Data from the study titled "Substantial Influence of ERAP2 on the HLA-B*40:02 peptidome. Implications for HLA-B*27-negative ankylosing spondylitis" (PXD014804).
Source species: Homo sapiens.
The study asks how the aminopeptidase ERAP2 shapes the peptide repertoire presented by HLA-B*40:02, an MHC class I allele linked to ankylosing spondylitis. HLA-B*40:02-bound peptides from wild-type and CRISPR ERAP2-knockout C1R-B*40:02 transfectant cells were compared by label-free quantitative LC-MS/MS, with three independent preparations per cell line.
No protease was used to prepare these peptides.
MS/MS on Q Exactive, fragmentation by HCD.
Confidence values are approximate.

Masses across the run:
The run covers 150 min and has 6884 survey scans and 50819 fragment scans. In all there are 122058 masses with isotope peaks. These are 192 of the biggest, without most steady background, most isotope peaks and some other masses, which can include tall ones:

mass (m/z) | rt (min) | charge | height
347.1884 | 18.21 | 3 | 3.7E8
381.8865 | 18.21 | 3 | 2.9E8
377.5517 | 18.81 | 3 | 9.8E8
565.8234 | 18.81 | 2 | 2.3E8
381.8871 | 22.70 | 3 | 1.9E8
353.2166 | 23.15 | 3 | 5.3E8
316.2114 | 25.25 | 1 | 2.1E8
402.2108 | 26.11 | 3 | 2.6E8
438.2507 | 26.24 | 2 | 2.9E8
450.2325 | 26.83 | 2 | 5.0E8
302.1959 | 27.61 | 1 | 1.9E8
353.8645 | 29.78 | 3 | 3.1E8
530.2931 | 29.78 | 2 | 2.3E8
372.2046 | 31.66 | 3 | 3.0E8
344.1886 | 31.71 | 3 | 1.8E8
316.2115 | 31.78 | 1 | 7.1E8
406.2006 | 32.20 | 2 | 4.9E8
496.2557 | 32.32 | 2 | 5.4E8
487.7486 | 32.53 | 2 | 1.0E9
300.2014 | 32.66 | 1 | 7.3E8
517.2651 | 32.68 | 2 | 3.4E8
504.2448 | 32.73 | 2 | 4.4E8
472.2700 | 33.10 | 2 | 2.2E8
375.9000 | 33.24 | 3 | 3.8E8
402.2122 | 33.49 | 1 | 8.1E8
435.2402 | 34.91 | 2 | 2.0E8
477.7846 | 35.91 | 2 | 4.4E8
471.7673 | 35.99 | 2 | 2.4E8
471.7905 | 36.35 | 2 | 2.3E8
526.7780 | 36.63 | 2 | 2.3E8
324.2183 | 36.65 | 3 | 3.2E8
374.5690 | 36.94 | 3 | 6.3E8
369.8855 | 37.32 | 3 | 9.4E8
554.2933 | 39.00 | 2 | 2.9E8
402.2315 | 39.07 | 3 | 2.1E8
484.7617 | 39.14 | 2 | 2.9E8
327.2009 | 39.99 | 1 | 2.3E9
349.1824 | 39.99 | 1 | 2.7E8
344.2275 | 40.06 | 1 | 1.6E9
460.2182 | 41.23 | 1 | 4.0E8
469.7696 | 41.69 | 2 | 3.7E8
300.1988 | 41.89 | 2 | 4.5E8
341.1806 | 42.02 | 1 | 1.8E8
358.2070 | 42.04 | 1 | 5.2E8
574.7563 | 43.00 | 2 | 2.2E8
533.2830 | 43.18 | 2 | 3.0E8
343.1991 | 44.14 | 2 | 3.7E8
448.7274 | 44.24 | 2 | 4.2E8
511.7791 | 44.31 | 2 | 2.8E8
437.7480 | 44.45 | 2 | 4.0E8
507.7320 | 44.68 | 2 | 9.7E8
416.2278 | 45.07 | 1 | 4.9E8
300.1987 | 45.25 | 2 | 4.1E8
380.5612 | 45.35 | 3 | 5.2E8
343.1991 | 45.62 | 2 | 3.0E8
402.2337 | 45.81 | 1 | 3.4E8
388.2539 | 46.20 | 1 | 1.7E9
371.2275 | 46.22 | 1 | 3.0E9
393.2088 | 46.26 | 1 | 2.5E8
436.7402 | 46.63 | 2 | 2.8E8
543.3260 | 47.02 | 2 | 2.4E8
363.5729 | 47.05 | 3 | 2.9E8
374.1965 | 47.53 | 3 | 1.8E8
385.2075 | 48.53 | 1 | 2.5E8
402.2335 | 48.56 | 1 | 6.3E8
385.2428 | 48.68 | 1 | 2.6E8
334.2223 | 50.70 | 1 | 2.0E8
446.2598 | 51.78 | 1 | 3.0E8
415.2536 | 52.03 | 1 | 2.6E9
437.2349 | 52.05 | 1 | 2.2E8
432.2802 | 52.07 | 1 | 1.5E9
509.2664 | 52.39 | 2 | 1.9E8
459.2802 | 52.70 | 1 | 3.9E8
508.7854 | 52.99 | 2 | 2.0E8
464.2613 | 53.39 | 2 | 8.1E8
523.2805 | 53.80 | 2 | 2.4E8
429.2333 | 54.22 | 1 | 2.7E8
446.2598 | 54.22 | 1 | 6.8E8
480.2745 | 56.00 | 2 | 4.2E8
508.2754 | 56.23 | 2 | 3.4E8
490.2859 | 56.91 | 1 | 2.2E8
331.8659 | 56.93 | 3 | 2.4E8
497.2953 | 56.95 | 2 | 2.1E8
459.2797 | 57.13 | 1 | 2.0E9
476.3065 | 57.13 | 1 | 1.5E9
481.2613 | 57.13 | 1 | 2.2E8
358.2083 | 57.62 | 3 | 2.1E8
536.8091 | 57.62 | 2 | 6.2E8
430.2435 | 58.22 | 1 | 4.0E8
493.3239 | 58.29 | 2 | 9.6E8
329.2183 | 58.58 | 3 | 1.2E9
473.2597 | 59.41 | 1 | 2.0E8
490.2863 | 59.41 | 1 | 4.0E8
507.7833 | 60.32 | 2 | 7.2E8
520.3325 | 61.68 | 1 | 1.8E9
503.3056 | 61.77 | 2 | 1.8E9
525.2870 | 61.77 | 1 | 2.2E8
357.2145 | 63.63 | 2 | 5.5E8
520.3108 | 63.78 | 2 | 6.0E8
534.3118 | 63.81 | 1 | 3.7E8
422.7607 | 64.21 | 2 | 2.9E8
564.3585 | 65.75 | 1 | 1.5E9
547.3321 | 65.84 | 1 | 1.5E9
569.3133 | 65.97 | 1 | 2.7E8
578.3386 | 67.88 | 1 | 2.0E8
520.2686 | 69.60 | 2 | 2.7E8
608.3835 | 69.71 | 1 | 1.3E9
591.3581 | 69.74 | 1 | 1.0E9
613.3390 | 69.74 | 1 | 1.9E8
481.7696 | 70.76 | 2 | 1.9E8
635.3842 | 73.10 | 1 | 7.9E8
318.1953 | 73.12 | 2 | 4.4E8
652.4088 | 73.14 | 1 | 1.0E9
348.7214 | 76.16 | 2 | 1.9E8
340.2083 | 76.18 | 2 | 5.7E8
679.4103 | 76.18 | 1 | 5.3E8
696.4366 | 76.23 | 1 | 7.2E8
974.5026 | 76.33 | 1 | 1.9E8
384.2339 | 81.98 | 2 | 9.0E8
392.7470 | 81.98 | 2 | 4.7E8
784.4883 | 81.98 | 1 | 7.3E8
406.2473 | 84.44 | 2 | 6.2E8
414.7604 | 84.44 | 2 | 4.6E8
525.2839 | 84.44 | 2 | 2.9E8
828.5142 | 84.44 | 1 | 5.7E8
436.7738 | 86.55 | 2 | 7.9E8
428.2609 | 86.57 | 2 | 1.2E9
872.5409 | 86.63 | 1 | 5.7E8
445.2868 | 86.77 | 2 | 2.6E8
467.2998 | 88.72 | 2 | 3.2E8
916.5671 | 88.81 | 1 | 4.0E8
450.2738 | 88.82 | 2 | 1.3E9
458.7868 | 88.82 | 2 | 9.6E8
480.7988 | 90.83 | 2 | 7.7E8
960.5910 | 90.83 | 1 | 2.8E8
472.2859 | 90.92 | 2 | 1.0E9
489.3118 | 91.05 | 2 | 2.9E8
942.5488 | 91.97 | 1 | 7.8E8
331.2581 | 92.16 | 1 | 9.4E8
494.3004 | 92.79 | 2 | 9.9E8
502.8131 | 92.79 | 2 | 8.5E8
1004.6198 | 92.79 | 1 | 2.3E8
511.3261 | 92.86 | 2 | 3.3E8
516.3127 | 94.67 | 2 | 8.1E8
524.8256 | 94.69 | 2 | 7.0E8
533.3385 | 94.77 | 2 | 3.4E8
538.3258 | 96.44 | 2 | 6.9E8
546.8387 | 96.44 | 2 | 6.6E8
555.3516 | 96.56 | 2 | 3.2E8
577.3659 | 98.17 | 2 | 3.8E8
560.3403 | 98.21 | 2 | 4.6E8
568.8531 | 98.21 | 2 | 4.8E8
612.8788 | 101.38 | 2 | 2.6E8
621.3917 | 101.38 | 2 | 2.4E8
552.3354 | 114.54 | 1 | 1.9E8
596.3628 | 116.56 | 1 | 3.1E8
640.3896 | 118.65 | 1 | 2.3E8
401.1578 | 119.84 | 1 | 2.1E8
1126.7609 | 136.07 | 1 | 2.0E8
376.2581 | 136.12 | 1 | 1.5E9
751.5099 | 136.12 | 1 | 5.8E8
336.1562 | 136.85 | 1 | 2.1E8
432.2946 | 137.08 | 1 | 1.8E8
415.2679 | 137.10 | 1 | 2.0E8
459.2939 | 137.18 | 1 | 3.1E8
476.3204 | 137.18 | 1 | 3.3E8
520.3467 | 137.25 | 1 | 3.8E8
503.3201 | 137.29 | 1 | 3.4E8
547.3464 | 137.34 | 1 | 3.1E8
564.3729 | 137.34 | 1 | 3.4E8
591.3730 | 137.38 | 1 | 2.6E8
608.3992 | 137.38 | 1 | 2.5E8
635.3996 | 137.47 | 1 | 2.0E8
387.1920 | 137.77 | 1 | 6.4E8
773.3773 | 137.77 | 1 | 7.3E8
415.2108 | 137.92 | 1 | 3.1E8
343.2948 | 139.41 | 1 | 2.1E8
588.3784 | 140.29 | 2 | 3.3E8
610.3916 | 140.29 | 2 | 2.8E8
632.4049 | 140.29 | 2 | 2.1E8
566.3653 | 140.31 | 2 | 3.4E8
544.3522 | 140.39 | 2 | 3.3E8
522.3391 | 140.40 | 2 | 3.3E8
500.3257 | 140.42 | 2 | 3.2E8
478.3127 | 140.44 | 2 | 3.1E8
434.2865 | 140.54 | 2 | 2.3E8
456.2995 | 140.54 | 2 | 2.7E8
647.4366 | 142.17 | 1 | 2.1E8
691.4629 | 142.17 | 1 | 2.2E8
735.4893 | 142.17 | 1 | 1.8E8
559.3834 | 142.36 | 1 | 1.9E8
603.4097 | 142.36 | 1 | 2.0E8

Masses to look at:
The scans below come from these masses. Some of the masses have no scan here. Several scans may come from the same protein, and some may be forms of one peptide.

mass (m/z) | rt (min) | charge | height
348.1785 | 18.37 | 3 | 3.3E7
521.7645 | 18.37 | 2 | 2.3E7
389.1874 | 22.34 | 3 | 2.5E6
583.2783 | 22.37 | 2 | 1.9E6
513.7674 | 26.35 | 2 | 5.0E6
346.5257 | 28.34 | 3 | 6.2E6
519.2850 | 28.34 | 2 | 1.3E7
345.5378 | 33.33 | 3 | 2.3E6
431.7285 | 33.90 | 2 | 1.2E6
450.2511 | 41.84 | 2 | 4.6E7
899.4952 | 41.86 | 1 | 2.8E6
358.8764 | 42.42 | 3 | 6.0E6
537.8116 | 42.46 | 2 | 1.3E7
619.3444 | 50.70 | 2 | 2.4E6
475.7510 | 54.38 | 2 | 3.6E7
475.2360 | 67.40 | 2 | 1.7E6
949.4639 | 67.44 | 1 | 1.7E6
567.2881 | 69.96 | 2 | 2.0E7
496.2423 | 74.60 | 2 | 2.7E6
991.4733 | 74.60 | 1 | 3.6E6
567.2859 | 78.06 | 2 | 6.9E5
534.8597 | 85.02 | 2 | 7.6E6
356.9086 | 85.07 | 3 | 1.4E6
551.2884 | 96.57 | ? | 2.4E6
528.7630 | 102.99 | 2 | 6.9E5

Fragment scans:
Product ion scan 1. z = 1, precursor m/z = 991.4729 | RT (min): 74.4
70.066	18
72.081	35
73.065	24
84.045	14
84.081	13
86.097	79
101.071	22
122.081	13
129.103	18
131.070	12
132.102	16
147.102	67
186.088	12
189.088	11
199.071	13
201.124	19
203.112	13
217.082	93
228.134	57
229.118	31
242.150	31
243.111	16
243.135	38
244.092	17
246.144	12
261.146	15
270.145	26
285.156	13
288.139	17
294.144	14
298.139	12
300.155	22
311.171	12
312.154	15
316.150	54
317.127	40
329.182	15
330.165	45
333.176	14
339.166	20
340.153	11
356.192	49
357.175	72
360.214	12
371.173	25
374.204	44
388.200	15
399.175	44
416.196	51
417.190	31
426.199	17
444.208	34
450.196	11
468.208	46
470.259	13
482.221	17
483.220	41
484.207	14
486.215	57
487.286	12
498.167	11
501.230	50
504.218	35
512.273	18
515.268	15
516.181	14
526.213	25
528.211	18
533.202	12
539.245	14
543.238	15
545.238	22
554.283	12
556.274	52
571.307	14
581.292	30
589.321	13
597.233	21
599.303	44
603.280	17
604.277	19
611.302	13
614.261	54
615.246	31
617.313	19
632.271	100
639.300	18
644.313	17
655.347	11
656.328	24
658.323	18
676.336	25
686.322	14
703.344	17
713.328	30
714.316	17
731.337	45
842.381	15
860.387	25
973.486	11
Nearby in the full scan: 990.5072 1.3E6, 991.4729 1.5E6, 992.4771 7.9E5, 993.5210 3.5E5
Top hit: SEVQGMVEL
Confidence in the match: 99%
Interpreted peaks:
immonium V: 72.081
immonium E-H2O: 84.045
immonium L/I: 86.097
immonium Q: 101.071
y1+: 132.102
a2+: 189.088
b2+: 217.082
y2-H2O+: 243.135
y2+: 261.146
int(VQG): 285.156
int(GMV): 288.139
b3+: 316.150
int(QGM): 317.127
int(EVQ-H2O): 339.166
int(EVQ): 357.175
y3+: 360.214
int(VQGM): 416.196
b4-H2O+: 426.199
b4+: 444.208
b5-H2O+: 483.220
b5-NH3+: 484.207
b5+: 501.230
a6+: 604.277
b6-H2O+: 614.261
b6-NH3+: 615.246
b6+: 632.271
y6-H2O+: 658.323
y6+: 676.336
a7+: 703.344
b7-H2O+: 713.328
b7-NH3+: 714.316
b7+: 731.337
b8+: 860.387

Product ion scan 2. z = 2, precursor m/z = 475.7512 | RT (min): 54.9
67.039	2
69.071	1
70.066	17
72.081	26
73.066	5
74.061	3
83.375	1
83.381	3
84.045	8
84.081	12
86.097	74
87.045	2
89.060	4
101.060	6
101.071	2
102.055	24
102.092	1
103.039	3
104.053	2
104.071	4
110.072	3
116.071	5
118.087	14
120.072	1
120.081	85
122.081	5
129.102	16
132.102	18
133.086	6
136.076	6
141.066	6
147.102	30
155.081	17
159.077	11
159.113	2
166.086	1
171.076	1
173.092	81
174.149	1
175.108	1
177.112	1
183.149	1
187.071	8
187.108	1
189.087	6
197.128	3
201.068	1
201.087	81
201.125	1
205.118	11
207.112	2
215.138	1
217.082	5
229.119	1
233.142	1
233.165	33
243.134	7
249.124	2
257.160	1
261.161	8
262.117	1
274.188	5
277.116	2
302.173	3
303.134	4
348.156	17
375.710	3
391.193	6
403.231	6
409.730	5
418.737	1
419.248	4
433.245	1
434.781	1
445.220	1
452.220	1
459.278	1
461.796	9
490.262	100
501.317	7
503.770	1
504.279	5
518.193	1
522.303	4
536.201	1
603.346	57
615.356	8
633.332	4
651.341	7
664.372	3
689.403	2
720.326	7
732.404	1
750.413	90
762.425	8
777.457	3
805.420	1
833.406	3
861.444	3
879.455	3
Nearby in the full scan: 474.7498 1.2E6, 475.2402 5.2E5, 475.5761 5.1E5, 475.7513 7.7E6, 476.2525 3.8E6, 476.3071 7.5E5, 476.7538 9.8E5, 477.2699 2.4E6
Top hit: AEFISERV
Confidence in the match: 99%
Interpreted peaks:
immonium V: 72.081
immonium E-H2O: 84.045
immonium L/I: 86.097
immonium E: 102.055
y1+: 118.087
immonium F: 120.081
a2+: 173.092
int(SE-CO): 189.087
b2+: 201.087
int(IS): 201.125
int(SE): 217.082
int(FI-CO): 233.165
int(EF-CO): 249.124
y2-NH3+: 257.160
int(FI): 261.161
y2+: 274.188
int(EF): 277.116
y5++: 302.173
b3+: 348.156
y6++: 375.710
y3+: 403.231
y4+: 490.262
y5+: 603.346
y6-H2O+: 732.404
y6+: 750.413
a7+: 805.420
b7+: 833.406
y7-H2O+: 861.444
y7+: 879.455

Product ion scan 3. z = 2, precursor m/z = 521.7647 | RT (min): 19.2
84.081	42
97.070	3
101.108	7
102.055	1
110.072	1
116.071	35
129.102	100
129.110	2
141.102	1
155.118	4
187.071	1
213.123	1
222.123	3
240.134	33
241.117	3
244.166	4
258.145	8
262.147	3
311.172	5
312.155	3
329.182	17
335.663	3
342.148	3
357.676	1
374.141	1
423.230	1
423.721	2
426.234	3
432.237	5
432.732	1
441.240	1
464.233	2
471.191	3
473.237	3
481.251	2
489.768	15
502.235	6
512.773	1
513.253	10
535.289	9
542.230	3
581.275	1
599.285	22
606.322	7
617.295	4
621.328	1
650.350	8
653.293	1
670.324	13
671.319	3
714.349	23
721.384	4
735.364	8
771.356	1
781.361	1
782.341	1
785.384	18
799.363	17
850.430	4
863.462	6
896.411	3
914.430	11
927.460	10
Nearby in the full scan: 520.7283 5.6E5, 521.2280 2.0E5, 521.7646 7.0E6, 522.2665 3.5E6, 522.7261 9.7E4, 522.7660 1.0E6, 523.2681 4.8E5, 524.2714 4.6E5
Top hit: KEAPPM[Oxidation]EKP
Confidence in the match: 99%
Interpreted peaks:
immonium K-NH3: 84.081
a1+: 101.108
immonium E: 102.055
y1+: 116.071
b2-H2O+: 240.134
b2-NH3+: 241.117
y2+: 244.166
b2+: 258.145
b5++: 262.147
b3-H2O+: 311.172
b3-NH3+: 312.155
b3+: 329.182
b6++: 335.663
int(PPM[Oxidation]): 342.148
y6++: 357.676
int(PM[Oxidation]E): 374.141
b4+: 426.234
b8++: 464.233
int(PPM[Oxidation]E): 471.191
parent-CH4SO++: 489.768
y4-H2O+: 502.235
parent-NH3++: 513.253
y5-H2O+: 599.285
b6-CH4SO+: 606.322
y5+: 617.295
y6-CH4SO+: 650.350
b6-NH3+: 653.293
b6+: 670.324
y6+: 714.349
y7-CH4SO+: 721.384
b7-CH4SO+: 735.364
b7-H2O+: 781.361
b7-NH3+: 782.341
y7+: 785.384
b7+: 799.363
y8-CH4SO+: 850.430
b8-CH4SO+: 863.462
y8-H2O+: 896.411
y8+: 914.430
b8+: 927.460

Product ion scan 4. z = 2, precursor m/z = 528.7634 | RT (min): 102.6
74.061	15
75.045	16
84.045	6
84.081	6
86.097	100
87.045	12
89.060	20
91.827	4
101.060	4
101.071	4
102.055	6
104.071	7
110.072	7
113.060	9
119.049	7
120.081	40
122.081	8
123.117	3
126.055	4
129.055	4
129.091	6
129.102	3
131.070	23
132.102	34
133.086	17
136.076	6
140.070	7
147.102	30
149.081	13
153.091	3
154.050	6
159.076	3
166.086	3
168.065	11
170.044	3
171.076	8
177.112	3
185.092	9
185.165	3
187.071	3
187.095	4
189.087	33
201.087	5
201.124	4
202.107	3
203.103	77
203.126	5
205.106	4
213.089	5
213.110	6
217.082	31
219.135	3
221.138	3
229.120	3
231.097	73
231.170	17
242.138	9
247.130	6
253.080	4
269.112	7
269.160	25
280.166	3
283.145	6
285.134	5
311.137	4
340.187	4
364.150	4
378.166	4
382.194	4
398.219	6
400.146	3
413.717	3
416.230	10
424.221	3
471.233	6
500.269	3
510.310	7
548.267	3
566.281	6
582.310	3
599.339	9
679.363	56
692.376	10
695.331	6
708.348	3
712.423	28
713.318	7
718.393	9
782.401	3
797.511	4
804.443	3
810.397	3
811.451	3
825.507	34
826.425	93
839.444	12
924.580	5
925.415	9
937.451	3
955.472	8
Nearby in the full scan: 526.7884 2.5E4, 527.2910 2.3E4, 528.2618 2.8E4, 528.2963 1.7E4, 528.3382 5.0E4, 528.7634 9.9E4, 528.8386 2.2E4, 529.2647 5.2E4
Top hit: TEFSGSKTSL
Confidence in the match: 75%
Alternatives: something unlisted 25%
Interpreted peaks:
a1+: 74.061
immonium E-H2O: 84.045
immonium K-NH3: 84.081
immonium L/I: 86.097
immonium E: 102.055
immonium F: 120.081
y1+: 132.102
int(TS-H2O): 171.076
int(TS): 189.087
y2-H2O+: 201.124
a2+: 203.103
b2-H2O+: 213.089
y2+: 219.135
b2+: 231.097
y7++: 340.187
int(EFS): 364.150
b3+: 378.166
y8++: 413.717
y7+: 679.363
y8+: 826.425
b9+: 925.415
y9-H2O+: 937.451
y9+: 955.472

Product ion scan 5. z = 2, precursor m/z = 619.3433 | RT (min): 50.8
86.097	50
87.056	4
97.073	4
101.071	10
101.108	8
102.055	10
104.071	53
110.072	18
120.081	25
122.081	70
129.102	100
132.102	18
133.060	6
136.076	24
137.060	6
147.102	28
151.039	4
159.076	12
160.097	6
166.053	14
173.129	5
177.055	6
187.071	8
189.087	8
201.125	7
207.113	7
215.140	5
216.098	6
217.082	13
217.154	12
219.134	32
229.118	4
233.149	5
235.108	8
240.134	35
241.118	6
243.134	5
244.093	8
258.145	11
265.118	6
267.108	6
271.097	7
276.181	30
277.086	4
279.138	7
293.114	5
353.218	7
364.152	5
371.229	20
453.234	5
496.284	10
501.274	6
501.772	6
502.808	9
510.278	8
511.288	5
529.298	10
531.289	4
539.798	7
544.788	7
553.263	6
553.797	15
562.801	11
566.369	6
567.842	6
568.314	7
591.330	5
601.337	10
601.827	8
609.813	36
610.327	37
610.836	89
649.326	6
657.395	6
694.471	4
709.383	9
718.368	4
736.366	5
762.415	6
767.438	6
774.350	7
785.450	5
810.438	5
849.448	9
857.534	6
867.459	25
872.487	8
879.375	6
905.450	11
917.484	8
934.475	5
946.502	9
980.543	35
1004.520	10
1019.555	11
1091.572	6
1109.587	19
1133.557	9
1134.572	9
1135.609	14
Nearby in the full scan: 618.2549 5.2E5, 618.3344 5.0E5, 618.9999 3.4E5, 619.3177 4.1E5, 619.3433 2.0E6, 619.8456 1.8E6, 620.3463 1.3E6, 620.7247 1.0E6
Top hit: KEIGTKQSFSL
Confidence in the match: 99%
Interpreted peaks:
immonium L/I: 86.097
immonium Q: 101.071
a1+: 101.108
immonium E: 102.055
immonium F: 120.081
y1+: 132.102
int(GT): 159.076
y2-H2O+: 201.125
int(SF-CO): 207.113
int(EI-CO): 215.140
int(QS): 216.098
y2+: 219.134
int(SF): 235.108
b2-H2O+: 240.134
b2-NH3+: 241.118
int(EI): 243.134
b2+: 258.145
b3-H2O+: 353.218
b3+: 371.229
y4+: 453.234
b9-H2O++: 501.274
b9-NH3++: 501.772
b9++: 510.278
b5-H2O+: 511.288
b5+: 529.298
b10-H2O++: 544.788
b10++: 553.797
parent-NH3++: 610.836
b6+: 657.395
y6+: 709.383
b7-H2O+: 767.438
b7+: 785.450
y7+: 810.438
y8-H2O+: 849.448
y8+: 867.459
b8+: 872.487
y9+: 980.543
b9+: 1019.555
y10-H2O+: 1091.572
y10+: 1109.587

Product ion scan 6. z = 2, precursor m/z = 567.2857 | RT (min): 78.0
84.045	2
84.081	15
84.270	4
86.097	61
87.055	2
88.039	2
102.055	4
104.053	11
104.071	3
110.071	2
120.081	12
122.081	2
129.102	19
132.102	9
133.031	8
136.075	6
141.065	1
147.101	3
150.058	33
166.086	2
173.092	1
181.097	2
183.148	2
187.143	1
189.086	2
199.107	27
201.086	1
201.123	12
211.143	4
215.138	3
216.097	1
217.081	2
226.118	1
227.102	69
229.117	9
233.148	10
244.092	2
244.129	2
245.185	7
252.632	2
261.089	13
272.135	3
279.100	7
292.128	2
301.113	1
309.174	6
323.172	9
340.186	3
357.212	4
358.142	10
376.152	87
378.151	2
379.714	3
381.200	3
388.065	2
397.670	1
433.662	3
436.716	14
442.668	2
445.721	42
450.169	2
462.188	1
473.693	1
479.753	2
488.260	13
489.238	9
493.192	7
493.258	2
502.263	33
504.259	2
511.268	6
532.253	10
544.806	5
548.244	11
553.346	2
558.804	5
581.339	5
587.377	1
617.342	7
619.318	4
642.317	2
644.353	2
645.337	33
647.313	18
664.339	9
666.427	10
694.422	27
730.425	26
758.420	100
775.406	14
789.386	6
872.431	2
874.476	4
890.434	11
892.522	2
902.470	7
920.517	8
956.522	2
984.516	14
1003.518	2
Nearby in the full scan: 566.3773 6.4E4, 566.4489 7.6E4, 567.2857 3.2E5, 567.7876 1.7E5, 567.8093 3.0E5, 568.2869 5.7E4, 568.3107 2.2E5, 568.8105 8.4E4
Top hit: RDM[Oxidation]IILPEM
Confidence in the match: 99%
Interpreted peaks:
immonium E-H2O: 84.045
immonium L/I: 86.097
immonium D: 88.039
immonium E: 102.055
immonium M: 104.053
y1+: 150.058
y2-H2O+: 261.089
b2+: 272.135
y2+: 279.100
b5++: 323.172
int(LPE): 340.186
y3-H2O+: 358.142
y3+: 376.152
b6++: 379.714
y4+: 489.238
a4+: 504.259
b4+: 532.253
b5-CH4SO+: 581.339
a5+: 617.342
b5+: 645.337
b6-CH4SO+: 694.422
a6+: 730.425
b6+: 758.420
b8-CH4SO+: 920.517
a8+: 956.522
b8+: 984.516

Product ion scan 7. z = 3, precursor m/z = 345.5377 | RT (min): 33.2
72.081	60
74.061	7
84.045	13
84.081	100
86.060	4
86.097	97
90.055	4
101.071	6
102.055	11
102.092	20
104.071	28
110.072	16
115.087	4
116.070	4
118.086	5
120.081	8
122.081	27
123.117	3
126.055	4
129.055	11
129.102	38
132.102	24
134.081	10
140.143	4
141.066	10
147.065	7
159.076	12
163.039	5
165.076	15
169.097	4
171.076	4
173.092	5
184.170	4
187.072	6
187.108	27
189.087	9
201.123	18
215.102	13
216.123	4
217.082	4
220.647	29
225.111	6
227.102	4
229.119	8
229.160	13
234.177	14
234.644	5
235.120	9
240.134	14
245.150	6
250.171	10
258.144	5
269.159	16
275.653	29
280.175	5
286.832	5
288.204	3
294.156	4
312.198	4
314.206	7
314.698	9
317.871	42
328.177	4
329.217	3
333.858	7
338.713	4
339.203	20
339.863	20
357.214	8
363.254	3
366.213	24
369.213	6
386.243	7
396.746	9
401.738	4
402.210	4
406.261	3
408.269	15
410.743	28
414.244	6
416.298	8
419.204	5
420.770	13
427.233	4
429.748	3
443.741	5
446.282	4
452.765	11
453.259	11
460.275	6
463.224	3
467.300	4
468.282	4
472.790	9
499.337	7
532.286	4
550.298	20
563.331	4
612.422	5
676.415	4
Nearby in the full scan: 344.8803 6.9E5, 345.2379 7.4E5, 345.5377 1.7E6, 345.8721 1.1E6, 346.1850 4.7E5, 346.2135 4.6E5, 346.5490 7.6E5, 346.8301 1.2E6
Top hit: KEKVPSPHL
Confidence in the match: 99%
Interpreted peaks:
immonium V: 72.081
immonium E-H2O: 84.045
immonium K-NH3: 84.081
immonium L/I: 86.097
immonium E: 102.055
immonium H: 110.072
y1+: 132.102
b4-NH3++: 234.644
b2-H2O+: 240.134
b2+: 258.144
y2+: 269.159
y5++: 275.653
int(EKV-H2O): 339.203
parent-NH3+++: 339.863
int(EKV): 357.214
y3+: 366.213
b3-NH3+: 369.213
b3+: 386.243
int(PSPH): 419.204
b8-NH3++: 443.741
b4-H2O+: 467.300
b4-NH3+: 468.282
y5-H2O+: 532.286
y5+: 550.298

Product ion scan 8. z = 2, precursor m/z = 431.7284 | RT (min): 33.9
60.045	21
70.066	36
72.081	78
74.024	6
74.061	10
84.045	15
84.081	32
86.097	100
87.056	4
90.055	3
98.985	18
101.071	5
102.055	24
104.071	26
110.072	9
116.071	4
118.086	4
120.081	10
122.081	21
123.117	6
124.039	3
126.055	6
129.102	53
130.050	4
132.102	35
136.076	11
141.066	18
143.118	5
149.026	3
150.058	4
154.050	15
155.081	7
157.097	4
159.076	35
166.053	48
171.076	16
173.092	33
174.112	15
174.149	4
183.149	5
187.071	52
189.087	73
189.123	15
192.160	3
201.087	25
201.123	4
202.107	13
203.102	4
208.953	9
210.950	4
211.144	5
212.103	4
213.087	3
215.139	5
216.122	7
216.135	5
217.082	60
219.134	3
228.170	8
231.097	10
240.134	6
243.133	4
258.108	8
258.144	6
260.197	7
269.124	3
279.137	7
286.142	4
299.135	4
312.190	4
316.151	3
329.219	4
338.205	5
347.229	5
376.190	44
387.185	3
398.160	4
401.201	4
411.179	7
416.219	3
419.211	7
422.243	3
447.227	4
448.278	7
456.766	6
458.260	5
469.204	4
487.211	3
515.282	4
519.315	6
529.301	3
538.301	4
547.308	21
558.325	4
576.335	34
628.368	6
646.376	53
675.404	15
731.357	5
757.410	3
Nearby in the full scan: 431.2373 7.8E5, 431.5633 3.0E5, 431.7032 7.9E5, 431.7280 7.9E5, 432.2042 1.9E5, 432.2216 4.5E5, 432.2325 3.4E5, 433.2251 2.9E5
Top hit: SEVKTEGL
Confidence in the match: 98%
Interpreted peaks:
a1+: 60.045
immonium V: 72.081
immonium T: 74.061
immonium E-H2O: 84.045
immonium K-NH3: 84.081
immonium L/I: 86.097
immonium E: 102.055
y1+: 132.102
a2+: 189.087
y2+: 189.123
b2+: 217.082
b3+: 316.151
int(VKT): 329.219
y4-H2O+: 401.201
y4+: 419.211
int(EVKT): 458.260
y5-H2O+: 529.301
y5+: 547.308
y6-H2O+: 628.368
y6+: 646.376
b7+: 731.357
y7-H2O+: 757.410

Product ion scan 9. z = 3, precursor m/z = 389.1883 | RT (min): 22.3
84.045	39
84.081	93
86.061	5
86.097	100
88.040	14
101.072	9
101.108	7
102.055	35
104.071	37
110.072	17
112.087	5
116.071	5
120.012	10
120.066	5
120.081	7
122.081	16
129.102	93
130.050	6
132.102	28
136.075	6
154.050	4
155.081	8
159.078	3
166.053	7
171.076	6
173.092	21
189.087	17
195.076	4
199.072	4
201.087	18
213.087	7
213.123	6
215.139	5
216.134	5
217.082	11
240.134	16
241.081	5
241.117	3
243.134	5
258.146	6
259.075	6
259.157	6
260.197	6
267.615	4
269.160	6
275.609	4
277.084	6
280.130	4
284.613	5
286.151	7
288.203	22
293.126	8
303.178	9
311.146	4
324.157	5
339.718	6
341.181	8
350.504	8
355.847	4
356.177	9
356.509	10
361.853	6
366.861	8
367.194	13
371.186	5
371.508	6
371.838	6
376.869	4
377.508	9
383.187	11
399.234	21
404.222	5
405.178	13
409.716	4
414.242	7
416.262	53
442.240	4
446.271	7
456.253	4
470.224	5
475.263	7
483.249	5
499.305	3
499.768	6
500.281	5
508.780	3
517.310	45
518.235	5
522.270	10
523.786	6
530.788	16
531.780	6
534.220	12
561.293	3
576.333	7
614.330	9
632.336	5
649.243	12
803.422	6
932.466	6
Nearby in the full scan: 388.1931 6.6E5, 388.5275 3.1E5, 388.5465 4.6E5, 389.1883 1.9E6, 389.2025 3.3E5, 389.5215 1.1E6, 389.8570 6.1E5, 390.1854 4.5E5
Top hit: KEM[Oxidation]EDTQRL
Confidence in the match: 99%
Interpreted peaks:
immonium E-H2O: 84.045
immonium K-NH3: 84.081
immonium L/I: 86.097
immonium D: 88.040
immonium Q: 101.072
a1+: 101.108
immonium E: 102.055
immonium R-NH3: 112.087
y1+: 132.102
b2-H2O+: 240.134
b2-NH3+: 241.117
b2+: 258.146
y4++: 259.157
b4++: 267.615
y2+: 288.203
b3-CH4SO+: 341.181
parent-H2O+++: 383.187
y3-NH3+: 399.234
b3+: 405.178
y3+: 416.262
b4-CH4SO+: 470.224
y4-H2O+: 499.305
y4-NH3+: 500.281
y4+: 517.310
b4+: 534.220
y5-H2O+: 614.330
y5+: 632.336
b5+: 649.243

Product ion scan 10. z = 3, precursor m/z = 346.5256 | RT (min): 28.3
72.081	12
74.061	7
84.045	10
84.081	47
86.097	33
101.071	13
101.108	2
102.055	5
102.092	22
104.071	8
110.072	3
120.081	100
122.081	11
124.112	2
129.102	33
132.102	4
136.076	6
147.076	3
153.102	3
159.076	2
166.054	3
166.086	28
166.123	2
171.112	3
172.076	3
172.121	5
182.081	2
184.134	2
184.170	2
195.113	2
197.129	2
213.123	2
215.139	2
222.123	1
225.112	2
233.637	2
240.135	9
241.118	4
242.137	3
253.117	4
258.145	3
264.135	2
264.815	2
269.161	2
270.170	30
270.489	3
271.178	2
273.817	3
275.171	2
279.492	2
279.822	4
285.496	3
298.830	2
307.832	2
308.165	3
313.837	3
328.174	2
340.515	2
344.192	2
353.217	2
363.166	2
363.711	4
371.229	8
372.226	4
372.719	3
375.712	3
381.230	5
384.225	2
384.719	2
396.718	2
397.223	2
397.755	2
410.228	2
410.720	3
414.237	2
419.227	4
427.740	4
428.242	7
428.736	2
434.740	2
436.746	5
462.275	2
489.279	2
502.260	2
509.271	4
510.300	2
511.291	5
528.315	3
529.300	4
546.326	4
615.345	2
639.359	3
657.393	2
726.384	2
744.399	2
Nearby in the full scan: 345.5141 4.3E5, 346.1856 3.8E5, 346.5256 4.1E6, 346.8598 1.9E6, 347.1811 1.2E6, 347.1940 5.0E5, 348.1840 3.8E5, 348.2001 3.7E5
Relative to scan 5, this peptide measures about 200.12 Da lighter. Shared peaks include scan 5's b2+, b3+, b5+ and b6+. Shifted by that mass: that scan's y4+ to 253.117 (y2+ here), y6+ to 509.271 (y4+ here).
Top hit: KEIGTKQSF
Confidence in the match: 99%
Interpreted peaks:
immonium T: 74.061
immonium E-H2O: 84.045
immonium K-NH3: 84.081
immonium L/I: 86.097
immonium Q: 101.071
a1+: 101.108
immonium E: 102.055
immonium F: 120.081
y1+: 166.086
b2-H2O+: 240.135
b2-NH3+: 241.118
y2+: 253.117
b2+: 258.145
int(KQS): 344.192
b3-H2O+: 353.217
y3-H2O+: 363.166
b3+: 371.229
b7-H2O++: 384.225
b7-NH3++: 384.719
b8-H2O++: 427.740
b8++: 436.746
y4+: 509.271
b5-H2O+: 511.291
b5+: 529.300
b6+: 657.393

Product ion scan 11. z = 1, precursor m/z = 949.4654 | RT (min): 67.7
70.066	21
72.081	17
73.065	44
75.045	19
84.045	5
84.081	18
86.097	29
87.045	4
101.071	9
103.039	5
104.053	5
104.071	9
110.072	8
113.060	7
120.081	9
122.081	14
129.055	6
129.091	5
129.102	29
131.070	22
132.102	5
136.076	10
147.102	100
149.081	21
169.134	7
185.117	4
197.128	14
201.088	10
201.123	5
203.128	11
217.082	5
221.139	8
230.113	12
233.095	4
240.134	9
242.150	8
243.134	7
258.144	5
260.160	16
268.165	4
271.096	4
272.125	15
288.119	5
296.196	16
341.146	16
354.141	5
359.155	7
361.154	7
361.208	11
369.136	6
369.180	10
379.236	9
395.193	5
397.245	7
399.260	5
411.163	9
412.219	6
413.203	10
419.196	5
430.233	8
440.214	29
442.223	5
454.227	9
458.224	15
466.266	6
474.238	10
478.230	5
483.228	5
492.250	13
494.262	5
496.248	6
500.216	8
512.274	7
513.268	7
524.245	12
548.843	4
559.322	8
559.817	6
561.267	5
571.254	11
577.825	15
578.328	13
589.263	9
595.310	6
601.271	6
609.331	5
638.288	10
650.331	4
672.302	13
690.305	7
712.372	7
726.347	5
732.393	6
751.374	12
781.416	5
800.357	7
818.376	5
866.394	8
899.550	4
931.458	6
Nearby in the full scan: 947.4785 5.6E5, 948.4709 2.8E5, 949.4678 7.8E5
Top hit: AEASVMTQL
Confidence in the match: 99%
Interpreted peaks:
immonium V: 72.081
immonium E-H2O: 84.045
immonium L/I: 86.097
immonium Q: 101.071
immonium M: 104.053
y1+: 132.102
b2+: 201.088
int(ASV-H2O): 240.134
y2-H2O+: 242.150
int(ASV): 258.144
y2+: 260.160
b3+: 272.125
int(EAS): 288.119
b4-H2O+: 341.146
b4+: 359.155
int(MTQ): 361.154
y3+: 361.208
int(SVMT): 419.196
b5-H2O+: 440.214
b5+: 458.224
y4-H2O+: 474.238
y4+: 492.250
a6+: 561.267
b6-H2O+: 571.254
b6+: 589.263
b7-H2O+: 672.302
b7+: 690.305
b8-H2O+: 800.357
b8+: 818.376
parent-H2O+: 931.458

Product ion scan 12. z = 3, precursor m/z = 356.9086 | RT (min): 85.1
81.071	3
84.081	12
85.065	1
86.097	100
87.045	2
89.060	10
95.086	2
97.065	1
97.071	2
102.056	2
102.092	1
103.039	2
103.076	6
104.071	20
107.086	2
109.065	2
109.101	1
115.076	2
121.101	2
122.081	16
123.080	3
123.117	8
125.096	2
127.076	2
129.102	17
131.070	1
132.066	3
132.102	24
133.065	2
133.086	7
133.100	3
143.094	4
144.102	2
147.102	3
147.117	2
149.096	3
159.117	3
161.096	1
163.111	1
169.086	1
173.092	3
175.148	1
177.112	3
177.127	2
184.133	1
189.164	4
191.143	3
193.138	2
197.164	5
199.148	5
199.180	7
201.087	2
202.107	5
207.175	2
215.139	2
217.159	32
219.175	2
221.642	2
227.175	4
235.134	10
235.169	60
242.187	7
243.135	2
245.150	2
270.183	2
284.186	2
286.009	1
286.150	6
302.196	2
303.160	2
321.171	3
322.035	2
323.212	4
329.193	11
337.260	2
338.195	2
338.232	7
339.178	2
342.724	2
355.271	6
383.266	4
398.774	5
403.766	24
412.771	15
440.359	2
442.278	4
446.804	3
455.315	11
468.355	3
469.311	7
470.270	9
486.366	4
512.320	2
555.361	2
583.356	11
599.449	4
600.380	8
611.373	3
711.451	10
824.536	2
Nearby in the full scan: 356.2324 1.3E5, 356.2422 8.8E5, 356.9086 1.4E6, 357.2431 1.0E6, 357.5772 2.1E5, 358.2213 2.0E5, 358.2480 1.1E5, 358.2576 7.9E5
Top hit: REAILKLIL
Confidence in the match: 98%
Interpreted peaks:
immonium K-NH3: 84.081
immonium L/I: 86.097
immonium E: 102.056
y1+: 132.102
int(EA-CO): 173.092
int(EA): 201.087
y2-H2O+: 227.175
int(LK): 242.187
b2+: 286.150
a3+: 329.193
b3-H2O+: 339.178
int(ILK): 355.271
b7-H2O++: 403.766
b7++: 412.771
a4+: 442.278
y4-H2O+: 468.355
b8++: 469.311
b4+: 470.270
y4+: 486.366
a5+: 555.361
b5+: 583.356
y5+: 599.449
b6+: 711.451
b7+: 824.536

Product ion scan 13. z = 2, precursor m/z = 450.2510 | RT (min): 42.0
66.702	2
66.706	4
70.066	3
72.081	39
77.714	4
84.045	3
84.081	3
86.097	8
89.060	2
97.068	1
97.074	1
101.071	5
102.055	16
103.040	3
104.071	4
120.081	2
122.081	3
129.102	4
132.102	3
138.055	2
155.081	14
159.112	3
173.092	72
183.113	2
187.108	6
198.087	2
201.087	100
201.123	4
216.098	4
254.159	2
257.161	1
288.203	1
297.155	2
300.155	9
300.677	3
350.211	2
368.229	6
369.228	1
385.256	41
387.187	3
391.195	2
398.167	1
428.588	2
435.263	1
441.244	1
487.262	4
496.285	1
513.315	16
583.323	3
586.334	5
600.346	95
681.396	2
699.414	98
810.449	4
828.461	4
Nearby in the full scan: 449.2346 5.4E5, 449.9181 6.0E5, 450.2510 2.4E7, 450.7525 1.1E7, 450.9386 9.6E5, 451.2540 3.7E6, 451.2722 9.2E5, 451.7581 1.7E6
Top hit: AEVSQPRL
Confidence in the match: 99%
Interpreted peaks:
immonium P: 70.066
immonium V: 72.081
immonium E-H2O: 84.045
immonium L/I: 86.097
immonium Q: 101.071
immonium E: 102.055
y1+: 132.102
int(VS-CO): 159.112
a2+: 173.092
int(VS): 187.108
int(SQ-H2O): 198.087
b2+: 201.087
int(SQ): 216.098
int(PR): 254.159
y4++: 257.161
y2+: 288.203
b3+: 300.155
y5++: 300.677
y6++: 350.211
y3-NH3+: 368.229
y3+: 385.256
b4+: 387.187
parent-H2O++: 441.244
y4-NH3+: 496.285
y4+: 513.315
y5-NH3+: 583.323
y5+: 600.346
y6+: 699.414
y7-H2O+: 810.449
y7+: 828.461

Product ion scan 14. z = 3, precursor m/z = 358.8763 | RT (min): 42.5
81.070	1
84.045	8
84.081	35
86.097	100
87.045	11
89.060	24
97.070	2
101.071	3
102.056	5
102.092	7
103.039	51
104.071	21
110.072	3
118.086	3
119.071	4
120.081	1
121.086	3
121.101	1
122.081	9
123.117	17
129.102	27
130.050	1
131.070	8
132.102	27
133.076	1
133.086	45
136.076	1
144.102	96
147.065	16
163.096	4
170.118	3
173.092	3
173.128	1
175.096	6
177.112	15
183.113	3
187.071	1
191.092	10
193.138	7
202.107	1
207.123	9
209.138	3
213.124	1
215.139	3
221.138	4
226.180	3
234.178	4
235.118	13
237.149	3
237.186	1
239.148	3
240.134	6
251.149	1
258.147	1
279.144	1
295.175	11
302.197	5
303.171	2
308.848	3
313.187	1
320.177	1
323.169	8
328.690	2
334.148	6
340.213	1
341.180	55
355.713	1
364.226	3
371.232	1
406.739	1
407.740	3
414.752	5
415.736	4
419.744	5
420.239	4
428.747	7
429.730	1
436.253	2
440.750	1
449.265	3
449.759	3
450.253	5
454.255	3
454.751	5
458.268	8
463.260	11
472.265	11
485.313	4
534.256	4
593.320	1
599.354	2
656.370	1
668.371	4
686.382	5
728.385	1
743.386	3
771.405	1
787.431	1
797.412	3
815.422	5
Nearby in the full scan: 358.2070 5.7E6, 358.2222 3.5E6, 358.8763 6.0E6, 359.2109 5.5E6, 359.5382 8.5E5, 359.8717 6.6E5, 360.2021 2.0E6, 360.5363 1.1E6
Top hit: KELERVTSL
Confidence in the match: 98%
Interpreted peaks:
immonium E-H2O: 84.045
immonium K-NH3: 84.081
immonium L/I: 86.097
immonium E: 102.056
y1+: 132.102
b3-H2O++: 177.112
b2-H2O+: 240.134
b2+: 258.147
y3+: 320.177
b5++: 328.690
b3+: 371.232
b7-H2O++: 419.744
b7-NH3++: 420.239
b7++: 428.747
b8-H2O++: 463.260
b8++: 472.265
b5+: 656.370
y6-H2O+: 686.382

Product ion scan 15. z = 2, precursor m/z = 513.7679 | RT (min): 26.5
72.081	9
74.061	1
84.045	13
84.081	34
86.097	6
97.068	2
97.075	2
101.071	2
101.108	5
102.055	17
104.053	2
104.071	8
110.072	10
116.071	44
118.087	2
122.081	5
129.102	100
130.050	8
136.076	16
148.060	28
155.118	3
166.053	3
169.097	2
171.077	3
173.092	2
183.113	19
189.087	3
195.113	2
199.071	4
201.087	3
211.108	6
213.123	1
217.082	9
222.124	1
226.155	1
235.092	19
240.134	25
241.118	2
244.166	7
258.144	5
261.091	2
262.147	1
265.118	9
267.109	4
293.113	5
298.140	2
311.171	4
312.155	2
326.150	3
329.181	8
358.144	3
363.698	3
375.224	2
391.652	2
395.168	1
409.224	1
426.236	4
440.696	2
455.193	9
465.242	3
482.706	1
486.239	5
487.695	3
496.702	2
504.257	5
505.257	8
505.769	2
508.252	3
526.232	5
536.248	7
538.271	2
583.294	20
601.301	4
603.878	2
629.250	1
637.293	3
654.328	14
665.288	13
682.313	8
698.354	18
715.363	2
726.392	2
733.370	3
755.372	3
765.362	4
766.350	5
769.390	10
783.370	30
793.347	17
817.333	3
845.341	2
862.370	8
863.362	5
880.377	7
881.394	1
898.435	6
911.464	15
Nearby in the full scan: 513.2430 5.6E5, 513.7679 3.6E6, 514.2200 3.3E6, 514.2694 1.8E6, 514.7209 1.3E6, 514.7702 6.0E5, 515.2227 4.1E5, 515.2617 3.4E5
Relative to scan 3, the neutral mass is about 15.99 Da lighter. The peaks in common include scan 3's b2+, b3+, b4+, b5++, y1+ and y2+. Shifted by that mass: that scan's b6+ to 654.328, b7+ to 783.370, b8+ to 911.464, y5+ to 601.301, y6+ to 698.354.
Top hit: KEAPPMEKP
Confidence in the match: 99%
Interpreted peaks:
immonium E-H2O: 84.045
immonium K-NH3: 84.081
a1+: 101.108
immonium E: 102.055
immonium M: 104.053
y1+: 116.071
y2-H2O+: 226.155
b2-H2O+: 240.134
b2-NH3+: 241.118
y2+: 244.166
b2+: 258.144
b5++: 262.147
int(EAP): 298.140
b3-H2O+: 311.171
b3-NH3+: 312.155
b3+: 329.181
int(PME): 358.144
b4+: 426.236
int(PPME): 455.193
y4-H2O+: 486.239
parent-NH3++: 505.257
y5-H2O+: 583.294
y5+: 601.301
b6+: 654.328
y6+: 698.354
a7+: 755.372
b7-H2O+: 765.362
b7-NH3+: 766.350
y7+: 769.390
b7+: 783.370
y8+: 898.435
b8+: 911.464

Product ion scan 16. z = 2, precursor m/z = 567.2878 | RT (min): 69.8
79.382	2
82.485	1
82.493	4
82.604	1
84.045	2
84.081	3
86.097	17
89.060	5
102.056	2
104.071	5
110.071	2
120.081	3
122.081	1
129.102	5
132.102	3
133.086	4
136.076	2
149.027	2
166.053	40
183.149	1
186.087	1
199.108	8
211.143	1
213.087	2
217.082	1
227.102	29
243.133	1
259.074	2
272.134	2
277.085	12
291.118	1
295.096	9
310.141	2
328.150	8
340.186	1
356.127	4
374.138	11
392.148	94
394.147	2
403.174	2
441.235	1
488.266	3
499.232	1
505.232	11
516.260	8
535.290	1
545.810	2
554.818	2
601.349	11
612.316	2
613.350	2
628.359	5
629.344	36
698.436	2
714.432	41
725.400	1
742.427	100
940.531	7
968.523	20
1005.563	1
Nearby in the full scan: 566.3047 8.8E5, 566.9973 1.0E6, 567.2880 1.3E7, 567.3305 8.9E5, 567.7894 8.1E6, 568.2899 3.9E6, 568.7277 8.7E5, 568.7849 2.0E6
Top hit: RDMIILPEM[Oxidation]
Confidence in the match: 99%
Interpreted peaks:
immonium E-H2O: 84.045
immonium L/I: 86.097
immonium E: 102.056
y1+: 166.053
int(LP-CO): 183.149
int(PE-CO): 199.108
int(LP): 211.143
int(PE): 227.102
b2+: 272.134
y2-H2O+: 277.085
y2+: 295.096
y3-CH4SO+: 328.150
int(LPE): 340.186
y3-H2O+: 374.138
y3+: 392.148
b3+: 403.174
y4-CH4SO+: 441.235
a4+: 488.266
b4-NH3+: 499.232
y4+: 505.232
b4+: 516.260
parent-CH4SO++: 535.290
a5+: 601.349
b5-NH3+: 612.316
b5+: 629.344
a6+: 714.432
b6-NH3+: 725.400
b6+: 742.427
a8+: 940.531
b8+: 968.523

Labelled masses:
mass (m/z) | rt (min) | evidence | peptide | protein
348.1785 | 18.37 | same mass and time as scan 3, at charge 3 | KEAPPM[Oxidation]EKP | RPS15
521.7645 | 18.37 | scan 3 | KEAPPM[Oxidation]EKP | RPS15
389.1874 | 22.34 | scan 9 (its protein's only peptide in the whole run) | KEM[Oxidation]EDTQRL | SLF2 (rests on one peptide)
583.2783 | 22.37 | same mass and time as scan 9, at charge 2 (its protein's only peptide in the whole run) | KEM[Oxidation]EDTQRL | SLF2 (rests on one peptide)
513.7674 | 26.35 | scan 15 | KEAPPMEKP | RPS15
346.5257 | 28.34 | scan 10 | KEIGTKQSF | PARP4
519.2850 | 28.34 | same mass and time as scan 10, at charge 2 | KEIGTKQSF | PARP4
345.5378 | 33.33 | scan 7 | KEKVPSPHL | VPS50
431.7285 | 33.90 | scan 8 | SEVKTEGL | PARP4
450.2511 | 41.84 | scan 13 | AEVSQPRL | UBA1
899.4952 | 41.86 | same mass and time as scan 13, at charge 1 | AEVSQPRL | UBA1
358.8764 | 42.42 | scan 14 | KELERVTSL | VPS50
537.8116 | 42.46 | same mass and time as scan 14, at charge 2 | KELERVTSL | VPS50
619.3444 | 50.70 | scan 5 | KEIGTKQSFSL | PARP4
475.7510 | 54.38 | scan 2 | AEFISERV | PIGU
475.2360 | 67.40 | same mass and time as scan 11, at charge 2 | AEASVMTQL | CSK
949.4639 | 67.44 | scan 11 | AEASVMTQL | CSK
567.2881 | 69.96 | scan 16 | RDMIILPEM[Oxidation] | RPS15
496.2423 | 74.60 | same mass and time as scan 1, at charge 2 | SEVQGMVEL | UBA1
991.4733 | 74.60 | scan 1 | SEVQGMVEL | UBA1
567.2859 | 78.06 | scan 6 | RDM[Oxidation]IILPEM | RPS15
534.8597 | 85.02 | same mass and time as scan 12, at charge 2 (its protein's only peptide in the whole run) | REAILKLIL | ATAD1 (rests on one peptide)
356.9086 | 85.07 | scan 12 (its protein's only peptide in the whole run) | REAILKLIL | ATAD1 (rests on one peptide)
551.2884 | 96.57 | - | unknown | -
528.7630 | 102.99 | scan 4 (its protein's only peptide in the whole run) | TEFSGSKTSL (uncertain) | ZDBF2, if the peptide is right (rests on one peptide)

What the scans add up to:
- Scans 1 and 13: 2 peptides of Ubiquitin-like modifier-activating enzyme 1 (UBA1, P22314). These scans cover residues 128-135 and 251-259 of its 1058 residues.
- Scans 3, 6, 15 and 16: 2 peptides of Small ribosomal subunit protein uS19 (RPS15, P62841). These scans cover residues 65-73 and 81-89 of its 145 residues.
- Scans 5, 8 and 10: 3 peptides of Protein mono-ADP-ribosyltransferase PARP4 (PARP4, Q9UKK3). These scans cover residues 111-118 and 775-785 of its 1724 residues.
- Scans 7 and 14: 2 peptides of Syndetin (VPS50, Q96JG6). These scans cover residues 117-125 and 703-711 of its 964 residues.